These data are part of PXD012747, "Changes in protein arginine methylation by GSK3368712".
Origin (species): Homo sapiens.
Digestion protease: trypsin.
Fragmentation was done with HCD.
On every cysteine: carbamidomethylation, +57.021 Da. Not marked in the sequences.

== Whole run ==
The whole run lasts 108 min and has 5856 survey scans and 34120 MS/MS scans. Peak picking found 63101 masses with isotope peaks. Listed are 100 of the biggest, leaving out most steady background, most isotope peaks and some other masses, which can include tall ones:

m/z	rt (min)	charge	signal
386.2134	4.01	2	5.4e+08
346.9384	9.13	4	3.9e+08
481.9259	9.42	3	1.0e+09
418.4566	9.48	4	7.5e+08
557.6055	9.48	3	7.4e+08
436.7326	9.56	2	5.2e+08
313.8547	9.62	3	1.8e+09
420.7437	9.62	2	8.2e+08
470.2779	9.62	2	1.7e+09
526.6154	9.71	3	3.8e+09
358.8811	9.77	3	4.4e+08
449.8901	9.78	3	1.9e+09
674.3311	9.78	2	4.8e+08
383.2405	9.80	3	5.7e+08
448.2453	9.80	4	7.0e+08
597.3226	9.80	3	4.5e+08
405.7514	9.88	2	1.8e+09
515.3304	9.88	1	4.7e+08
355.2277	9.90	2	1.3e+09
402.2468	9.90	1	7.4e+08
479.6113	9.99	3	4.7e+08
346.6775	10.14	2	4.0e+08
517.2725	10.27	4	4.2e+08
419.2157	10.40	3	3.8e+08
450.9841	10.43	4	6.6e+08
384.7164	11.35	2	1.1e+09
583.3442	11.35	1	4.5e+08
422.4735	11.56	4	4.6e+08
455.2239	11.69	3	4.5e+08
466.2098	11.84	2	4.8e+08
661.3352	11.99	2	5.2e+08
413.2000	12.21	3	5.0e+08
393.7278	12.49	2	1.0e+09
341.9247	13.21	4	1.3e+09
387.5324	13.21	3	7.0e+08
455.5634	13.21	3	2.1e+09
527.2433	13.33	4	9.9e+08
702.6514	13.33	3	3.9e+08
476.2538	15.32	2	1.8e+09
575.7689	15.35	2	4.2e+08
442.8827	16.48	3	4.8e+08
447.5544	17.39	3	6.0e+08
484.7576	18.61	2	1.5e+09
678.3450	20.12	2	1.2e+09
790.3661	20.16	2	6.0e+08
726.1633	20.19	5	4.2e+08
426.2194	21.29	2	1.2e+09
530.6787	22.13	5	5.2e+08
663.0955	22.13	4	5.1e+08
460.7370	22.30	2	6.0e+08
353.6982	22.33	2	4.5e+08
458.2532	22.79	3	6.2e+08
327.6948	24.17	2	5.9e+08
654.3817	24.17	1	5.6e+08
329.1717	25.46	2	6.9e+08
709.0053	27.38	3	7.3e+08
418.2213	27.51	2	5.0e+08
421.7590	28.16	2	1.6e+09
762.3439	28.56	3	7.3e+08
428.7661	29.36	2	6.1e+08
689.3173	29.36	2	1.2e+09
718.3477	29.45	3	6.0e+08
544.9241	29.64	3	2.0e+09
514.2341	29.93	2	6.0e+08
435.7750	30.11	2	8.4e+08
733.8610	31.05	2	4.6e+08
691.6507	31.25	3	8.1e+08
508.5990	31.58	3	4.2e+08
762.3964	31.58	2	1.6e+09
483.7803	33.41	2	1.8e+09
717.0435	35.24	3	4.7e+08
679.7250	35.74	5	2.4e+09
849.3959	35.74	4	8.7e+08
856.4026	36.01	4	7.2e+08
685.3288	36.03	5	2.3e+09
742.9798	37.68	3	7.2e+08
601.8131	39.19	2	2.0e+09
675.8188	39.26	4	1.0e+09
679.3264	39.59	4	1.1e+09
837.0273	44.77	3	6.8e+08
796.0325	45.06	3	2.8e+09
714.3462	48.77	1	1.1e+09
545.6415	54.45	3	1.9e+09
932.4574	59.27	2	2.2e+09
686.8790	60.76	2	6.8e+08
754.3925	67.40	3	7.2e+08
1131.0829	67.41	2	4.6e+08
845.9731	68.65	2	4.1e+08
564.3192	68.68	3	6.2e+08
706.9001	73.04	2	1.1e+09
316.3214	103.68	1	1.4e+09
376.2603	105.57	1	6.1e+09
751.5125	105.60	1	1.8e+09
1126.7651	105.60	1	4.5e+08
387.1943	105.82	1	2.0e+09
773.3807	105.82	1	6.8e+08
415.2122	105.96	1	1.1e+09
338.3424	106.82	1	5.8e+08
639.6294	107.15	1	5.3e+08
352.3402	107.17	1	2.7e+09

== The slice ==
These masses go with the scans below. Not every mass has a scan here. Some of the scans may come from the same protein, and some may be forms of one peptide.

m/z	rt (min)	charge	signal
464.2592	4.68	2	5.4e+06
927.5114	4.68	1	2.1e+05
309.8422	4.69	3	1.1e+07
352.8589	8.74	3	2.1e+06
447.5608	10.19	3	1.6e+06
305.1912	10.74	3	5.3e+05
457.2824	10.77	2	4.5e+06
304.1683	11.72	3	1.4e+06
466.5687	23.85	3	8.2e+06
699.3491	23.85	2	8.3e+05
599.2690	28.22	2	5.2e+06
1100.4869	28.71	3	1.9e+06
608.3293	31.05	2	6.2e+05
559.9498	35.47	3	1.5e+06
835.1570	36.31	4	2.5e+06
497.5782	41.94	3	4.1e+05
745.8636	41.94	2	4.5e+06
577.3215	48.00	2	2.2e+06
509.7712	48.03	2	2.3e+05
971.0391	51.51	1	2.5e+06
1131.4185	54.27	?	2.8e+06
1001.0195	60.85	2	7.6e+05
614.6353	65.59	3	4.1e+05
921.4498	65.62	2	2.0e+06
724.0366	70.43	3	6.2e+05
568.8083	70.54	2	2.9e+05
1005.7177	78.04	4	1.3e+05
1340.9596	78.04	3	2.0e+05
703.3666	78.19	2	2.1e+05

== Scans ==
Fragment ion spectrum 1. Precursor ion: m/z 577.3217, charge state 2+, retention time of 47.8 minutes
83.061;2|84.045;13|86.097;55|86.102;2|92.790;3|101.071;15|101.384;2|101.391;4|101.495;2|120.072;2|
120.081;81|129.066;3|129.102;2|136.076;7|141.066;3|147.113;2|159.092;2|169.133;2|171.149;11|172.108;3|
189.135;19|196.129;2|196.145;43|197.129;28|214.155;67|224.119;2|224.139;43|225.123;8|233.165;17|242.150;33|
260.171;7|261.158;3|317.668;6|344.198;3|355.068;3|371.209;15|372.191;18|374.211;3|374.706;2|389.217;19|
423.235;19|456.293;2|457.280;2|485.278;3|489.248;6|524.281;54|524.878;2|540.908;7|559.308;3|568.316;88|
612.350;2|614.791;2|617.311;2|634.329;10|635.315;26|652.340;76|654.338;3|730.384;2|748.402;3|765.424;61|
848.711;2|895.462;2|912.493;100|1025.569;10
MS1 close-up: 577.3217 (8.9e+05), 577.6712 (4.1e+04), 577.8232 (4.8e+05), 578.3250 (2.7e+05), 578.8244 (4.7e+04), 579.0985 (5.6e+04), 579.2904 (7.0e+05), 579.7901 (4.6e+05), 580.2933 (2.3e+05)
Assignments: 189.135 is y1 | 260.171 is y2 | 423.235 is y3 | 524.281 is y4 | 652.340 is y5 | 765.424 is y6 | 912.493 is y7 | 1025.569 is y8 | 242.150 is b2 | 389.217 is b3 | 172.108 is y1-NH3 | 634.329 is y5-H2O | 635.315 is y5-NH3 | 317.668 is y5-H2O²⁺ | 748.402 is y6-NH3 | 374.211 is y6-H2O²⁺ | 374.706 is y6-NH3²⁺ | 895.462 is y7-NH3 | 224.139 is b2-H2O | 225.123 is b2-NH3 | 371.209 is b3-H2O | 372.191 is b3-NH3 | 485.278 is b4-NH3 | 612.350 is b5-H2O | 101.071 is a1 | 214.155 is a2 | 568.316 is parent-H2O²⁺ | 233.165 is internal-LF-CO | 261.158 is internal-LF | 84.045 is Imm-Q-NH3 | 86.097 is Imm-L/I | 120.081 is Imm-F | 136.076 is Imm-Y
First choice: QLFLQTYAR[+14.0157]
Posterior probability: 99%

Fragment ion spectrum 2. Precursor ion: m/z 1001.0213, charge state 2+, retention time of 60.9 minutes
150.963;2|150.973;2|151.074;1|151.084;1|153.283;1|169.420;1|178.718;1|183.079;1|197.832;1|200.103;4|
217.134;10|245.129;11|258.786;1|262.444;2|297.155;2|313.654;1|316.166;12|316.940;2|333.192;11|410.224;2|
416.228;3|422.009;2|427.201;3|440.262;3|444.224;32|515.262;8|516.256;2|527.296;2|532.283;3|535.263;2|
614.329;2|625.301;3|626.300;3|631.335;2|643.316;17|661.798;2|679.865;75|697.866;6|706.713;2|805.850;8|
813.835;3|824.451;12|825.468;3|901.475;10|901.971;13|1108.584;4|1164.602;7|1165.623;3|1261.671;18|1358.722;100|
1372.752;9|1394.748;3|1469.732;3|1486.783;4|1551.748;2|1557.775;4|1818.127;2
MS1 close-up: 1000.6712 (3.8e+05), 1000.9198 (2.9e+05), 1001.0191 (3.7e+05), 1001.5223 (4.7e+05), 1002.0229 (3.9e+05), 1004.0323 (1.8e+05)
Assignments: 440.262 is y4 | 527.296 is y5 | 614.329 is y6 | 1261.671 is y12 | 631.335 is y12²⁺ | 1358.722 is y13 | 679.865 is y13²⁺ | 1486.783 is y14 | 901.475 is y17²⁺ | 200.103 is b2 | 297.155 is b3 | 444.224 is b4 | 515.262 is b5 | 643.316 is b6 | 183.079 is b2-NH3 | 427.201 is b4-NH3 | 626.300 is b6-NH3 | 416.228 is a4 | 217.134 is internal-PF-CO | 245.129 is internal-PF | 316.166 is internal-PFA | 535.263 is internal-PPGPW | 901.971 is y17²⁺ M+1
First choice: AQPFAQPPGPWPLSSPGPR[+14.0157]
Posterior probability: 99%

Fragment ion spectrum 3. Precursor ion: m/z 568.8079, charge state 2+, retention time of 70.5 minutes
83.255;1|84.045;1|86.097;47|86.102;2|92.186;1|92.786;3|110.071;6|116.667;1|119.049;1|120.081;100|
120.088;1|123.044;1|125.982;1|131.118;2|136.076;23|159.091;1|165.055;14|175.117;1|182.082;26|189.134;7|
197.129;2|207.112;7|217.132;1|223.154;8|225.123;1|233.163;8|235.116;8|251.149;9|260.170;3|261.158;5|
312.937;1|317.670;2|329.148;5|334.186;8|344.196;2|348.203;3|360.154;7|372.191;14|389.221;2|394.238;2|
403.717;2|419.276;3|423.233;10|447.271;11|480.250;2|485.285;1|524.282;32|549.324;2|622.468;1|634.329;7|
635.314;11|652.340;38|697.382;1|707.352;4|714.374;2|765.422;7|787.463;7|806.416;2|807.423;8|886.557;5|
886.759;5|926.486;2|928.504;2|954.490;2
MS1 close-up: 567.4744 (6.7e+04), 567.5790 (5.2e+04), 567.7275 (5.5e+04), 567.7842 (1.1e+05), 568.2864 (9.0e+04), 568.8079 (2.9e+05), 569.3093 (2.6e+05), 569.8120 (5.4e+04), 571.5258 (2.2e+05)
Against scan 1, the neutral mass is about 17.03 Da lighter. Shared peaks include that scan's y1, y2, y3, y4, y5 and y6. Shifted by that mass: scan 1's b2 to 225.123, b3 to 372.191.
Assignments: 189.134 is y1 | 260.170 is y2 | 423.233 is y3 | 524.282 is y4 | 652.340 is y5 | 765.422 is y6 | 225.123 is b2 | 372.191 is b3 | 714.374 is b6 | 634.329 is y5-H2O | 635.314 is y5-NH3 | 317.670 is y5-H2O²⁺ | 207.112 is b2-H2O | 84.045 is a1 | 197.129 is a2 | 344.196 is a3 | 233.163 is internal-LF-CO | 261.158 is internal-LF | 86.097 is Imm-L/I | 120.081 is Imm-F | 136.076 is Imm-Y
First choice: [-17.0265]-QLFLQTYAR[+14.0157]
Posterior probability: 99%

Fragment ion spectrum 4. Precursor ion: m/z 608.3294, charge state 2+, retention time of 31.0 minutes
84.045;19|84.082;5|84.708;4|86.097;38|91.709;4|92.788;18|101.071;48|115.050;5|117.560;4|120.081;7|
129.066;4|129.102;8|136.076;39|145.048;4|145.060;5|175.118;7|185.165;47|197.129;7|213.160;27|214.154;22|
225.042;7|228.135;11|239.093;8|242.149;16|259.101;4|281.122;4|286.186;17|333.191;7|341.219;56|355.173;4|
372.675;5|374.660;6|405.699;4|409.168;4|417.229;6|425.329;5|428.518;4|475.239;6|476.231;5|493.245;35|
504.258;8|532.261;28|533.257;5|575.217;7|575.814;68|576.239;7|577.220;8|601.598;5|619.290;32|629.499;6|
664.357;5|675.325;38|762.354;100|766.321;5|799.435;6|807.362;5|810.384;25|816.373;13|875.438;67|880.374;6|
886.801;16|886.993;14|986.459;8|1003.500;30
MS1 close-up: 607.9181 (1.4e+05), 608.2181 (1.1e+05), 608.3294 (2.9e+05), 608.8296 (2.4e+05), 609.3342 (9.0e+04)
Assignments: 286.186 is y2 | 417.229 is y3 | 504.258 is y4 | 675.325 is y6 | 762.354 is y7 | 875.438 is y8 | 1003.500 is y9 | 213.160 is b2 | 341.219 is b3 | 799.435 is b8 | 372.675 is y7-H2O²⁺ | 986.459 is y9-NH3 | 493.245 is y9-H2O²⁺ | 185.165 is a2 | 145.060 is internal-SG | 214.154 is internal-QI-CO | 228.135 is internal-VQ | 242.149 is internal-QI | 84.045 is Imm-Q-NH3 | 86.097 is Imm-L/I | 101.071 is Imm-Q
First choice: IVQISGNSMPR[+14.0157]
Posterior probability: 99%

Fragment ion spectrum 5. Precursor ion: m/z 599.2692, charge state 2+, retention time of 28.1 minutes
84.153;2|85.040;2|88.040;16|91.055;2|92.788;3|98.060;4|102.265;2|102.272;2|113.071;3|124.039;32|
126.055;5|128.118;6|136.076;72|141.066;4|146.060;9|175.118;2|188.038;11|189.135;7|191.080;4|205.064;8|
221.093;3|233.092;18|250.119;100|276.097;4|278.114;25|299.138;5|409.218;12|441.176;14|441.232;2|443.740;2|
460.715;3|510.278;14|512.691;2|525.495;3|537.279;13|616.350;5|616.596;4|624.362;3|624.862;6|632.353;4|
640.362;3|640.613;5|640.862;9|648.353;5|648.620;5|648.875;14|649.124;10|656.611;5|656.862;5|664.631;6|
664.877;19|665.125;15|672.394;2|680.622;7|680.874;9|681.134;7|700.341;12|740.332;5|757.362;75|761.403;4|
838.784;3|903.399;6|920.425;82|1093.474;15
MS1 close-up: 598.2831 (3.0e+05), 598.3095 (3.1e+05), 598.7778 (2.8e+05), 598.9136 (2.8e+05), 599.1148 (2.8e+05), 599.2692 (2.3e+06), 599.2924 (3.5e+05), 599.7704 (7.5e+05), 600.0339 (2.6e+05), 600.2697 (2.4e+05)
Assignments: 189.135 is y1 | 409.218 is y3 | 537.279 is y4 | 700.341 is y5 | 757.362 is y6 | 920.425 is y7 | 460.715 is y7²⁺ | 278.114 is b2 | 441.176 is b3 | 740.332 is y6-NH3 | 903.399 is y7-NH3 | 250.119 is a2 | 221.093 is internal-YG | 136.076 is Imm-Y
First choice: NYYGYQGYR[+14.0157]
Posterior probability: 99%

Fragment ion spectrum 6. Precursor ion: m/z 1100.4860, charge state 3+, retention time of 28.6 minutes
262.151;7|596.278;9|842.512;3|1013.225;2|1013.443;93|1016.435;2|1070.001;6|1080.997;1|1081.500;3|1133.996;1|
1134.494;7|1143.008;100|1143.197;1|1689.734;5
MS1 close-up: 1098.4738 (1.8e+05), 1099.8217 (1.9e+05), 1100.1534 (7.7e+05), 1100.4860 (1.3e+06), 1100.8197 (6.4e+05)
Assignments: none made
First choice: unassigned

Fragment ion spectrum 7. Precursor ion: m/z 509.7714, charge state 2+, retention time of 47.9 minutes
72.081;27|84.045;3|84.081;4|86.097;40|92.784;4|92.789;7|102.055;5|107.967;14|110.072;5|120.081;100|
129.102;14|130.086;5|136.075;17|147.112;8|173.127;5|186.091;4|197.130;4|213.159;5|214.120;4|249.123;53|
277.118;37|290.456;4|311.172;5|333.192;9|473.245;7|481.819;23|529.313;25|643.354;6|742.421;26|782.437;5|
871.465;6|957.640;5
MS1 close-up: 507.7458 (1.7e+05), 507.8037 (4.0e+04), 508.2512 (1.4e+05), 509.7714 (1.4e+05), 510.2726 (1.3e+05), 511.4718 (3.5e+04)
Assignments: 147.112 is y1 | 333.192 is y2 | 529.313 is y4 | 643.354 is y5 | 742.421 is y6 | 871.465 is y7 | 277.118 is b2 | 129.102 is y1-H2O | 130.086 is y1-NH3 | 249.123 is a2 | 197.130 is internal-PV | 214.120 is internal-VN | 311.172 is internal-VNP | 72.081 is Imm-V | 84.045 is Imm-E-H2O | 84.081 is Imm-K-NH3 | 102.055 is Imm-E | 120.081 is Imm-F
First choice: FEVNPVWK
Posterior probability: 99%

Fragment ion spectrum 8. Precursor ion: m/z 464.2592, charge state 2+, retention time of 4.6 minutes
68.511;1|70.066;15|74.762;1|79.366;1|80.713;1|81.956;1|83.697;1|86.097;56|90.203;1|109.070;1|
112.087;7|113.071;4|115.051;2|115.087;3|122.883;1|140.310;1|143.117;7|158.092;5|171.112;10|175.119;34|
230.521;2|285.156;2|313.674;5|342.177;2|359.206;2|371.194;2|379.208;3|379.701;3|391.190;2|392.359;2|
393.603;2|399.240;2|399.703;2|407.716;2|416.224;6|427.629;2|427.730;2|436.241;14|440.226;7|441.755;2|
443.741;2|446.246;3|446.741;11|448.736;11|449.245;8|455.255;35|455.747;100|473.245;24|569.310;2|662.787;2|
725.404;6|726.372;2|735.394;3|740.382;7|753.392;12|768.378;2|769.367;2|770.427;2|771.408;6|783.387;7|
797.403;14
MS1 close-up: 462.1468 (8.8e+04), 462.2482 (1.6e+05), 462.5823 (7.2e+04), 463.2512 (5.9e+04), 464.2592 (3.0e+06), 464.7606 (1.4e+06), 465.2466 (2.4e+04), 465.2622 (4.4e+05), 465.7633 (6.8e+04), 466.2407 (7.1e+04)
Assignments: 175.119 is y1 | 359.206 is y3 | 416.224 is y4 | 473.245 is y5 | 379.208 is y8²⁺ | 407.716 is y9²⁺ | 171.112 is b2 | 285.156 is b4 | 569.310 is b7 | 753.392 is b9 | 158.092 is y1-NH3 | 342.177 is y3-NH3 | 313.674 is y6-NH3²⁺ | 740.382 is y8-NH3 | 797.403 is y9-NH3 | 735.394 is b9-H2O | 143.117 is a2 | 725.404 is a9 | 455.255 is parent-H2O²⁺ | 455.747 is parent-NH3²⁺ | 115.051 is internal-GG | 70.066 is Imm-P | 86.097 is Imm-L/I | 112.087 is Imm-R-NH3
First choice: LGGGR[+14.0157]GGPSR
Posterior probability: 99%

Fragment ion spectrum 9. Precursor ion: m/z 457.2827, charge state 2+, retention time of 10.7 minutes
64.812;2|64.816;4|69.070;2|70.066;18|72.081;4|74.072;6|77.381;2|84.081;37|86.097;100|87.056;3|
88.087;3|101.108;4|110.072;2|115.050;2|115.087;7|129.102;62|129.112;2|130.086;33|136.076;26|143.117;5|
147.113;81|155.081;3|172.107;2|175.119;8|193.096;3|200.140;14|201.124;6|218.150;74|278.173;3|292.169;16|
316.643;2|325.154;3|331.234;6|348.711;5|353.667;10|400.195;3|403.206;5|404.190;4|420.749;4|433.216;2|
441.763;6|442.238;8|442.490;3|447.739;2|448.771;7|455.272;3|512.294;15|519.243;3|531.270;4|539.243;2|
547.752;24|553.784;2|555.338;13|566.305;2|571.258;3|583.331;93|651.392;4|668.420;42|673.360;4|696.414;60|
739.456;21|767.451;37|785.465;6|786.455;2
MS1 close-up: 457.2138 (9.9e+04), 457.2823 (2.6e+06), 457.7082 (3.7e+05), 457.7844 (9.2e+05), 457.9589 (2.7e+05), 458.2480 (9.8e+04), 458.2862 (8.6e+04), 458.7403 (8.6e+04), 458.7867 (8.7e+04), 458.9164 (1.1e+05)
Assignments: 147.113 is y1 | 218.150 is y2 | 331.234 is y3 | 455.272 is b5 | 512.294 is b6 | 583.331 is b7 | 292.169 is b7²⁺ | 696.414 is b8 | 348.711 is b8²⁺ | 767.451 is b9 | 129.102 is y1-H2O | 130.086 is y1-NH3 | 200.140 is y2-H2O | 201.124 is y2-NH3 | 566.305 is b7-NH3 | 555.338 is a7 | 668.420 is a8 | 739.456 is a9 | 448.771 is parent-NH3²⁺ | 72.081 is Imm-V | 84.081 is Imm-K-NH3 | 86.097 is Imm-L/I | 101.108 is Imm-K
First choice: R[+14.0157]GVGAGAIAK
Posterior probability: 99%

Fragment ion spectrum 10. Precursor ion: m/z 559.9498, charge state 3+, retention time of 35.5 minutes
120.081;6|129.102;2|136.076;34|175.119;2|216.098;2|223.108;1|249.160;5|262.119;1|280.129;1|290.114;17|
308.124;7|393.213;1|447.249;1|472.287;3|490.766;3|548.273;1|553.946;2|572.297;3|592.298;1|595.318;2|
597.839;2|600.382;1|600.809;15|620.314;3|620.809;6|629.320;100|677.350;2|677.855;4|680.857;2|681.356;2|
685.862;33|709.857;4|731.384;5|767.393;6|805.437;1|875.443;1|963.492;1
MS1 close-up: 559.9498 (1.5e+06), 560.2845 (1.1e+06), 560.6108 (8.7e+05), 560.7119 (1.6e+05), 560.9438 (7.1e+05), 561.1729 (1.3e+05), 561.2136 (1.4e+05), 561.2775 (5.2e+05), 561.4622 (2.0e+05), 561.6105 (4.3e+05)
Assignments: 175.119 is y1 | 595.318 is y5 | 447.249 is y8²⁺ | 490.766 is y9²⁺ | 572.297 is y10²⁺ | 600.809 is y11²⁺ | 629.320 is y12²⁺ | 685.862 is y13²⁺ | 767.393 is y14²⁺ | 308.124 is b3 | 805.437 is y7-NH3 | 963.492 is y9-NH3 | 592.298 is y11-NH3²⁺ | 620.314 is y12-H2O²⁺ | 620.809 is y12-NH3²⁺ | 677.350 is y13-NH3²⁺ | 290.114 is b3-H2O | 280.129 is a3 | 553.946 is parent-H2O³⁺ | 216.098 is internal-SAG | 136.076 is Imm-Y
First choice: GSYLGGYSAGR[+14.0157]GIYSR
Posterior probability: 99%

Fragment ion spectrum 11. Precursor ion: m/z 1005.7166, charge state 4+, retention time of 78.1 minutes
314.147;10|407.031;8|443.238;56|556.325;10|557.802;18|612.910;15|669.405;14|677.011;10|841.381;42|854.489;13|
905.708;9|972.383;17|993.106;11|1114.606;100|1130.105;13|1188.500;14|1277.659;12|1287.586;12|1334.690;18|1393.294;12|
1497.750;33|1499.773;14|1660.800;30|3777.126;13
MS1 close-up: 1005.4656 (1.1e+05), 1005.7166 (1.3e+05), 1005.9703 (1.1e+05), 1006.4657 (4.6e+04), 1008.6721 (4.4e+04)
Assignments: 443.238 is y4 | 556.325 is y5 | 669.405 is y6 | 854.489 is y8 | 1114.606 is y10 | 557.802 is y10²⁺ | 1277.659 is y11 | 1334.690 is y12 | 1497.750 is y13 | 1660.800 is y14 | 314.147 is b5 | 841.381 is b10 | 1287.586 is b14
First choice: GGGAAEAAQQPSYVYSCDPYTLAYYGYPYNALIGPNR at M+2
Posterior probability: 90%

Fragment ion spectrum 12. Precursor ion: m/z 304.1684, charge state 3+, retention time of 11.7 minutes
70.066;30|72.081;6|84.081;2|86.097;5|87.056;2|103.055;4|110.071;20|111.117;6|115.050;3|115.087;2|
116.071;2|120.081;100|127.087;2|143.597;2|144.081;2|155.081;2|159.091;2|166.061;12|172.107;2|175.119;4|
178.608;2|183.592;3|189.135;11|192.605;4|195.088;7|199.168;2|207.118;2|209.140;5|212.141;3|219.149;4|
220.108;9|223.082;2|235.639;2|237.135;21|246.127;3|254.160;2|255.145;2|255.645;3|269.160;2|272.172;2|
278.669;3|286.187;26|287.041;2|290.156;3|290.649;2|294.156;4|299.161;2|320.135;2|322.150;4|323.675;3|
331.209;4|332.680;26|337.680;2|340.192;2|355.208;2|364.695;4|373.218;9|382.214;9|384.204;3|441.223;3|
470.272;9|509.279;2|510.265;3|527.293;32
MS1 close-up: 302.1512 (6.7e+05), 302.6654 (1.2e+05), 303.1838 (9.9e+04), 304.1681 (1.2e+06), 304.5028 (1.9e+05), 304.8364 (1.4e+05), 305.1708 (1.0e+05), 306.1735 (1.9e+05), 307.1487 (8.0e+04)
Assignments: 189.135 is y1 | 286.187 is y2 | 143.597 is y2²⁺ | 373.218 is y3 | 470.272 is y4 | 235.639 is y4²⁺ | 527.293 is y5 | 332.680 is y6²⁺ | 382.214 is y7²⁺ | 384.204 is b3 | 192.605 is b3²⁺ | 441.223 is b4 | 172.107 is y1-NH3 | 269.160 is y2-NH3 | 355.208 is y3-H2O | 509.279 is y5-H2O | 510.265 is y5-NH3 | 255.145 is y5-H2O²⁺ | 323.675 is y6-H2O²⁺ | 219.149 is a2 | 127.087 is internal-GP-CO | 155.081 is internal-GP | 195.088 is internal-HG | 209.140 is internal-VH-CO | 237.135 is internal-VH | 294.156 is internal-VHG | 70.066 is Imm-P | 72.081 is Imm-V | 110.071 is Imm-H | 120.081 is Imm-F
First choice: FVHGPSPR[+14.0157]
Posterior probability: 99%

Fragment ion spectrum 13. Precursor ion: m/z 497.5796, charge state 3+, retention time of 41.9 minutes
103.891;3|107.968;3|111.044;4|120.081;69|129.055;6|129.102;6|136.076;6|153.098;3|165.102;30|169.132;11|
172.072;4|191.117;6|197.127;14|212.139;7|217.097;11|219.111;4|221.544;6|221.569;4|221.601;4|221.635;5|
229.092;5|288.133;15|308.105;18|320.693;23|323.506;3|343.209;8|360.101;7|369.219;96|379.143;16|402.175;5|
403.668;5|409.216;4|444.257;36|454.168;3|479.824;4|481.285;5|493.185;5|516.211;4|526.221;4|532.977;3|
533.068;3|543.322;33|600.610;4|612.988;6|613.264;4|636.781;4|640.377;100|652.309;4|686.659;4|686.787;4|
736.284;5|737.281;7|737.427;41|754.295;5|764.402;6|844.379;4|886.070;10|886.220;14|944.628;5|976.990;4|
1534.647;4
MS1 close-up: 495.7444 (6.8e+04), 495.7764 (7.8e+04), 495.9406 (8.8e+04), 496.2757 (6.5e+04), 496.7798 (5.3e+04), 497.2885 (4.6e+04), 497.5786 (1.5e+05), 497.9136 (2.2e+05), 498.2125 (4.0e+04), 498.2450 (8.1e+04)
Assignments: 343.209 is y3 | 444.257 is y4 | 543.322 is y5 | 640.377 is y6 | 320.693 is y6²⁺ | 737.427 is y7 | 369.219 is y7²⁺ | 308.105 is b2 | 379.143 is b3 | 754.295 is b7 | 736.284 is b7-H2O | 169.132 is internal-PV-CO | 172.072 is internal-GN | 191.117 is internal-AF-CO | 197.127 is internal-PV | 219.111 is internal-AF | 229.092 is internal-GGN | 120.081 is Imm-F
First choice: FCAFGGNPPVTGPR[+14.0157]
Posterior probability: 99%

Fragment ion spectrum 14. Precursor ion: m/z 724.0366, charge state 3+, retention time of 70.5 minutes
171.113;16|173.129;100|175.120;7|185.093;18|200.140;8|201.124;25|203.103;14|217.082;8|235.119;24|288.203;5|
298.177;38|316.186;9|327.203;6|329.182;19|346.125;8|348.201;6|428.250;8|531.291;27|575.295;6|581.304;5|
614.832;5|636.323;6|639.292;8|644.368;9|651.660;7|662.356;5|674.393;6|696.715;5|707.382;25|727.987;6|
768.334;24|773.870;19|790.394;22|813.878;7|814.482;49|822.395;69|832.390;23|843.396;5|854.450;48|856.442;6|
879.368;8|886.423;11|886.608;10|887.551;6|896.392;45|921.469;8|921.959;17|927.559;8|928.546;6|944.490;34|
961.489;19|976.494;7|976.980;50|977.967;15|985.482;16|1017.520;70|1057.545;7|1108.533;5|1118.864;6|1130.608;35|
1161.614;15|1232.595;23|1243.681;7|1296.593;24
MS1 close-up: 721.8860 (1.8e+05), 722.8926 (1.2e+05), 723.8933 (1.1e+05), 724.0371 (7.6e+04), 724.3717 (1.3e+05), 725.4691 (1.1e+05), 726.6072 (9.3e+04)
Assignments: 175.120 is y1 | 639.292 is y4 | 768.334 is y5 | 896.392 is y6 | 1296.593 is y10 | 773.870 is y12²⁺ | 822.395 is y13²⁺ | 921.469 is y15²⁺ | 201.124 is b2 | 329.182 is b3 | 428.250 is b4 | 575.295 is y4-CH4SO | 832.390 is y6-CH4SO | 879.368 is y6-NH3 | 1232.595 is y10-CH4SO | 790.394 is y13-CH4SO²⁺ | 813.878 is y13-NH3²⁺ | 976.494 is y16-H2O²⁺ | 976.980 is y16-NH3²⁺ | 173.129 is a2 | 327.203 is internal-VQV | 348.201 is internal-PHI
First choice: TVQVVPHITDAIQEW[+31.9898]VM[+15.9949]R
Posterior probability: 85%

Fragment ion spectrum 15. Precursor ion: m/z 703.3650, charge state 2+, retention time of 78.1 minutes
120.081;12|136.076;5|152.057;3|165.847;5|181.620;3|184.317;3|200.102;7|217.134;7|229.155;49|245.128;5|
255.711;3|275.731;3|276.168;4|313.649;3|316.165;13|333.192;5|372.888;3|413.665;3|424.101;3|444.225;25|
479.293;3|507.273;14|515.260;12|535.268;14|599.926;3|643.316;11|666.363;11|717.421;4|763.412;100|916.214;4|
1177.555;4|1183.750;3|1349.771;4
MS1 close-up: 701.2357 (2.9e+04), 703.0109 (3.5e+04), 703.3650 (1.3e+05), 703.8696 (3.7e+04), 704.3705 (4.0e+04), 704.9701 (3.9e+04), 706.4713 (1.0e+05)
Against scan 2, the neutral mass is about 595.31 Da lighter. The peaks in common include scan 2's b2, b4, b5 and b6. Moved by the same mass: that scan's y12 to 666.363 (y6 here), y13 to 763.412 (y7 here).
Assignments: 229.155 is y2 | 666.363 is y6 | 763.412 is y7 | 200.102 is b2 | 444.225 is b4 | 515.260 is b5 | 643.316 is b6 | 217.134 is internal-PF-CO | 245.128 is internal-PF | 316.165 is internal-PFA | 535.268 is internal-PPGPW | 120.081 is Imm-F
First choice: AQPFAQPPGPWPL
Posterior probability: 99%

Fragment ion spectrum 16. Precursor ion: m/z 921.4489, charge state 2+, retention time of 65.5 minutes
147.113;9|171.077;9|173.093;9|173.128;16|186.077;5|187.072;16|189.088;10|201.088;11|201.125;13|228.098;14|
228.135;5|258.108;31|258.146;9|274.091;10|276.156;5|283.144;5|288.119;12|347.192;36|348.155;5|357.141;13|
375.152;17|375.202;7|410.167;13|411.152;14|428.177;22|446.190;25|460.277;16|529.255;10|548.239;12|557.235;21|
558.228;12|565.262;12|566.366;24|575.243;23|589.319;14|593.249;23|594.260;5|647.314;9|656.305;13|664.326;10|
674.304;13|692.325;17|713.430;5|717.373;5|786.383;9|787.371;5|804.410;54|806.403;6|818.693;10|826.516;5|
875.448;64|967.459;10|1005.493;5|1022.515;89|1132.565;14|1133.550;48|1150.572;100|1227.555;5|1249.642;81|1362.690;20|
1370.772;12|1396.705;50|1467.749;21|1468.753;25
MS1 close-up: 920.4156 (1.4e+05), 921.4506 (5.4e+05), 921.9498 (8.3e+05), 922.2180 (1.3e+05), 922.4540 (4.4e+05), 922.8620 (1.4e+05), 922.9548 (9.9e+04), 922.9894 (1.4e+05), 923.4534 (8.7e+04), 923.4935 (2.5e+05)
Assignments: 147.113 is y1 | 276.156 is y2 | 347.192 is y3 | 460.277 is y4 | 589.319 is y5 | 717.373 is y6 | 804.410 is y7 | 875.448 is y8 | 1022.515 is y9 | 1150.572 is y10 | 1249.642 is y11 | 1396.705 is y12 | 1467.749 is y13 | 189.088 is b2 | 375.152 is b4 | 446.190 is b5 | 692.325 is b7 | 967.459 is b9 | 258.146 is y2-H2O | 1005.493 is y9-NH3 | 1132.565 is y10-H2O | 1133.550 is y10-NH3 | 171.077 is b2-H2O | 228.098 is b3-H2O | 357.141 is b4-H2O | 428.177 is b5-H2O | 575.243 is b6-H2O | 664.326 is a7 | 173.093 is internal-EA-CO | 187.072 is internal-GE | 201.088 is internal-EA | 228.135 is internal-VQ | 258.108 is internal-QE | 288.119 is internal-TGE | 348.155 is internal-EAF | 375.202 is internal-FVQ | 1468.753 is y13 M+1
First choice: STGEAFVQFASQEIAEK
Posterior probability: 99%

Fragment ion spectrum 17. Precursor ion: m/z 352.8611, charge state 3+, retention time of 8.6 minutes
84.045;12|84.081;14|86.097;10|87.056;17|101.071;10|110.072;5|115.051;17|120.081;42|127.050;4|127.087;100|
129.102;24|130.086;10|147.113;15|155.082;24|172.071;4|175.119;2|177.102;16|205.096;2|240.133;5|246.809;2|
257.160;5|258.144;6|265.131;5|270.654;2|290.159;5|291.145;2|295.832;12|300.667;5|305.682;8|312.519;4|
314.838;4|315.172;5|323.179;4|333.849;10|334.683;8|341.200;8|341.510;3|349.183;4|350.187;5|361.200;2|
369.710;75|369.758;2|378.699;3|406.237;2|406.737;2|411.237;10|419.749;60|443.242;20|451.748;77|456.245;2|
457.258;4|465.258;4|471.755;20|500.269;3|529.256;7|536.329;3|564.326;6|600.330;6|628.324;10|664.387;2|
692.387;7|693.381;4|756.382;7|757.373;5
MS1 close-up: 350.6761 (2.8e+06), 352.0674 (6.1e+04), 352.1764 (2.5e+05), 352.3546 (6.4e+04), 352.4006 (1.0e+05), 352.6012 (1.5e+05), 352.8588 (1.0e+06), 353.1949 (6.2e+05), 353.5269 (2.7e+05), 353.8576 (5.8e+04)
Assignments: none made
First choice: no peptide assigned

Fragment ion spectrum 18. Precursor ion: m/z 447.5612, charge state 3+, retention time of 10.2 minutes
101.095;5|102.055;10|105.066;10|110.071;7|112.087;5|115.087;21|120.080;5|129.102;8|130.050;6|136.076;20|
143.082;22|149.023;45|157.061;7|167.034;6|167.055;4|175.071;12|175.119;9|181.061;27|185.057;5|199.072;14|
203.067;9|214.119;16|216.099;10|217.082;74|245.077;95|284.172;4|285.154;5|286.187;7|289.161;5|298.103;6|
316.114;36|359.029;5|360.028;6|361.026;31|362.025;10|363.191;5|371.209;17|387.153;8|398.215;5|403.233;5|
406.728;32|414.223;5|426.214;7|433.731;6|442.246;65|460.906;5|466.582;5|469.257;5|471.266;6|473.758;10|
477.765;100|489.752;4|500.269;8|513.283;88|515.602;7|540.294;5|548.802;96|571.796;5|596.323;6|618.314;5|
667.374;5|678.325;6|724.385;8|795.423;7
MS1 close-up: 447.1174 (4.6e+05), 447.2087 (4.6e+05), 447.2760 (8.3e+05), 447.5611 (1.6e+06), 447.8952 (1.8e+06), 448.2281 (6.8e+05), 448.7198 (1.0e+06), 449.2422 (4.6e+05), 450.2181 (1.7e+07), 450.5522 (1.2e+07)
Assignments: 175.119 is y1 | 289.161 is y3 | 371.209 is y8²⁺ | 406.728 is y9²⁺ | 442.246 is y10²⁺ | 477.765 is y11²⁺ | 513.283 is y12²⁺ | 548.802 is y13²⁺ | 245.077 is b2 | 316.114 is b3 | 387.153 is b4 | 596.323 is y6-NH3 | 724.385 is y8-NH3 | 795.423 is y9-NH3 | 398.215 is y9-NH3²⁺ | 433.731 is y10-NH3²⁺ | 469.257 is y11-NH3²⁺ | 540.294 is y13-NH3²⁺ | 298.103 is b3-H2O | 217.082 is a2 | 115.087 is internal-AA-CO | 143.082 is internal-AA | 214.119 is internal-AAA | 285.154 is internal-AAAA | 102.055 is Imm-E | 112.087 is Imm-R-NH3
First choice: DEAAAAAGAGPR[+14.0157]GGR
Posterior probability: 99%

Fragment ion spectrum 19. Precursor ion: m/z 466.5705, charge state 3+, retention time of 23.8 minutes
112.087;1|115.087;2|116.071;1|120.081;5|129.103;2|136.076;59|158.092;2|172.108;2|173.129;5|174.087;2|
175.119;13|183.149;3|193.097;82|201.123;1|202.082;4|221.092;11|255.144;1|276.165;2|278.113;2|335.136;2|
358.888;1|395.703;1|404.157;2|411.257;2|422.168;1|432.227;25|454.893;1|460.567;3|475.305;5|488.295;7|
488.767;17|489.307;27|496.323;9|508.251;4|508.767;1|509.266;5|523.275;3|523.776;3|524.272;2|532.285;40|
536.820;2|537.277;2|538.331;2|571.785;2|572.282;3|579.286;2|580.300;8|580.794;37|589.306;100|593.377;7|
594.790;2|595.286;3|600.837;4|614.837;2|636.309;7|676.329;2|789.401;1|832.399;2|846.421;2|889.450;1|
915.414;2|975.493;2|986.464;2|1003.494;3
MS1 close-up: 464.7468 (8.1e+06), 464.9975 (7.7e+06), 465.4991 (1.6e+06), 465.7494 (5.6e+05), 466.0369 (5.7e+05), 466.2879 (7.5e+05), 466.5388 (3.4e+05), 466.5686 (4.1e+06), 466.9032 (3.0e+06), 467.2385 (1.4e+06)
Assignments: 175.119 is y1 | 508.251 is y4 | 579.286 is y5 | 636.309 is y6 | 432.227 is y8²⁺ | 488.767 is y9²⁺ | 532.285 is y10²⁺ | 589.306 is y11²⁺ | 221.092 is b2 | 335.136 is b3 | 422.168 is b4 | 158.092 is y1-NH3 | 789.401 is y7-NH3 | 846.421 is y8-NH3 | 523.275 is y10-H2O²⁺ | 523.776 is y10-NH3²⁺ | 580.300 is y11-H2O²⁺ | 580.794 is y11-NH3²⁺ | 404.157 is b4-H2O | 193.097 is a2 | 460.567 is parent-H2O³⁺ | 173.129 is internal-SI-CO | 174.087 is internal-NS-CO | 201.123 is internal-SI | 202.082 is internal-NS | 278.113 is internal-YN | 112.087 is Imm-R-NH3 | 120.081 is Imm-F | 136.076 is Imm-Y
First choice: GYNSIGR[+14.0157]GAGFER
Posterior probability: 99%

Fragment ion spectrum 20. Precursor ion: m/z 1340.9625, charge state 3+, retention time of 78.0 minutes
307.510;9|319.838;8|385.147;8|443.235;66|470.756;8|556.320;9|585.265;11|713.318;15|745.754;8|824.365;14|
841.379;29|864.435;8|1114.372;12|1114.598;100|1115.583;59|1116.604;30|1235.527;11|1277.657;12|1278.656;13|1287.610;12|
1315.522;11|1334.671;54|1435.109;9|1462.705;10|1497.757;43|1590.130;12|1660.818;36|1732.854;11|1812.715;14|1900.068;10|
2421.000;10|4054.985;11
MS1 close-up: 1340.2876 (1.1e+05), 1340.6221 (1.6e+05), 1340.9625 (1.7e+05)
Assignments: 443.235 is y4 | 556.320 is y5 | 1114.598 is y10 | 1277.657 is y11 | 1334.671 is y12 | 1497.757 is y13 | 1660.818 is y14 | 585.265 is b8 | 713.318 is b9 | 841.379 is b10 | 1287.610 is b14 | 1812.715 is b18 | 824.365 is b10-NH3 | 1278.656 is y11 M+1
First choice: GGGAAEAAQQPSYVYSCDPYTLAYYGYPYNALIGPNR at M+3
Posterior probability: 90%

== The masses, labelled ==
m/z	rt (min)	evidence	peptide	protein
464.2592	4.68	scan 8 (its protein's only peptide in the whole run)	LGGGR[+14.0157]GGPSR	ZNF428 (rests on one peptide)
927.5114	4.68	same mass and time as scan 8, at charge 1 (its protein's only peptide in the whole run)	LGGGR[+14.0157]GGPSR	ZNF428 (rests on one peptide)
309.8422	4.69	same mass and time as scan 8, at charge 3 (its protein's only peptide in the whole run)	LGGGR[+14.0157]GGPSR	ZNF428 (rests on one peptide)
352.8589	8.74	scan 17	unknown	-
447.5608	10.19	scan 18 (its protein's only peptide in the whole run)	DEAAAAAGAGPR[+14.0157]GGR	HABP4 (rests on one peptide)
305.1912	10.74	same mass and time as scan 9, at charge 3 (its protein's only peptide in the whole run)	R[+14.0157]GVGAGAIAK	SNF8 (rests on one peptide)
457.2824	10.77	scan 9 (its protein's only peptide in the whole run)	R[+14.0157]GVGAGAIAK	SNF8 (rests on one peptide)
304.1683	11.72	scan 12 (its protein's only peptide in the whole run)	FVHGPSPR[+14.0157]	ZC3H13 (rests on one peptide)
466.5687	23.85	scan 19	GYNSIGR[+14.0157]GAGFER	HNRNPH1 (or a close relative)
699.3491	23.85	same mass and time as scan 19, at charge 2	GYNSIGR[+14.0157]GAGFER	HNRNPH1 (or a close relative)
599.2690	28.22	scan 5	NYYGYQGYR[+14.0157]	HNRNPUL2
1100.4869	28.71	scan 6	unknown	-
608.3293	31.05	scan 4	IVQISGNSMPR[+14.0157]	SLTM
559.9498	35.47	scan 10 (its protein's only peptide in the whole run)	GSYLGGYSAGR[+14.0157]GIYSR	RBM47 (rests on one peptide)
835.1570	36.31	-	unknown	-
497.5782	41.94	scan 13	FCAFGGNPPVTGPR[+14.0157]	POLR1G
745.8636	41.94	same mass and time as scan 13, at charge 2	FCAFGGNPPVTGPR[+14.0157]	POLR1G
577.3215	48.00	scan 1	QLFLQTYAR[+14.0157]	COPA
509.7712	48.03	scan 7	FEVNPVWK	CTPS1
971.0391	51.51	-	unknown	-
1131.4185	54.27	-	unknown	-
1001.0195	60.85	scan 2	AQPFAQPPGPWPLSSPGPR[+14.0157]	MCRIP2
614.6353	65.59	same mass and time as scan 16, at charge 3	STGEAFVQFASQEIAEK	HNRNPH1 (or a close relative)
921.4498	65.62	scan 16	STGEAFVQFASQEIAEK	HNRNPH1 (or a close relative)
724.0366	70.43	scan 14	TVQVVPHITDAIQEW[+31.9898]VM[+15.9949]R	CTPS1
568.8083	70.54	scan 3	[-17.0265]-QLFLQTYAR[+14.0157]	COPA
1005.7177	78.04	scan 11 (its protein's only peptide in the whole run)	GGGAAEAAQQPSYVYSCDPYTLAYYGYPYNALIGPNR at M+2	RBM47 (rests on one peptide)
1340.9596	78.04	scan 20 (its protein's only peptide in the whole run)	GGGAAEAAQQPSYVYSCDPYTLAYYGYPYNALIGPNR at M+3	RBM47 (rests on one peptide)
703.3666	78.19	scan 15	AQPFAQPPGPWPL	MCRIP2

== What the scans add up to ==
- Scans 2 and 15: 2 peptides of MAPK regulated corepressor interacting protein 2 (MCRIP2, Q9BUT9). These scans cover residues 47-65 of its 160 residues.
- Scans 7 and 14: 2 peptides of CTP synthase 1 (CTPS1, P17812). These scans cover residues 110-127 and 482-489 of its 591 residues.
- Scans 10, 11 and 20: 2 peptides of RNA-binding protein 47 (RBM47, A0AV96). These scans cover residues 333-369 and 395-410 of its 593 residues.
- Scans 16 and 19: 2 peptides of Heterogeneous nuclear ribonucleoprotein H (HNRNPH1, P31943). These scans cover residues 151-167 and 218-230 of its 449 residues. Each could also come from a close relative.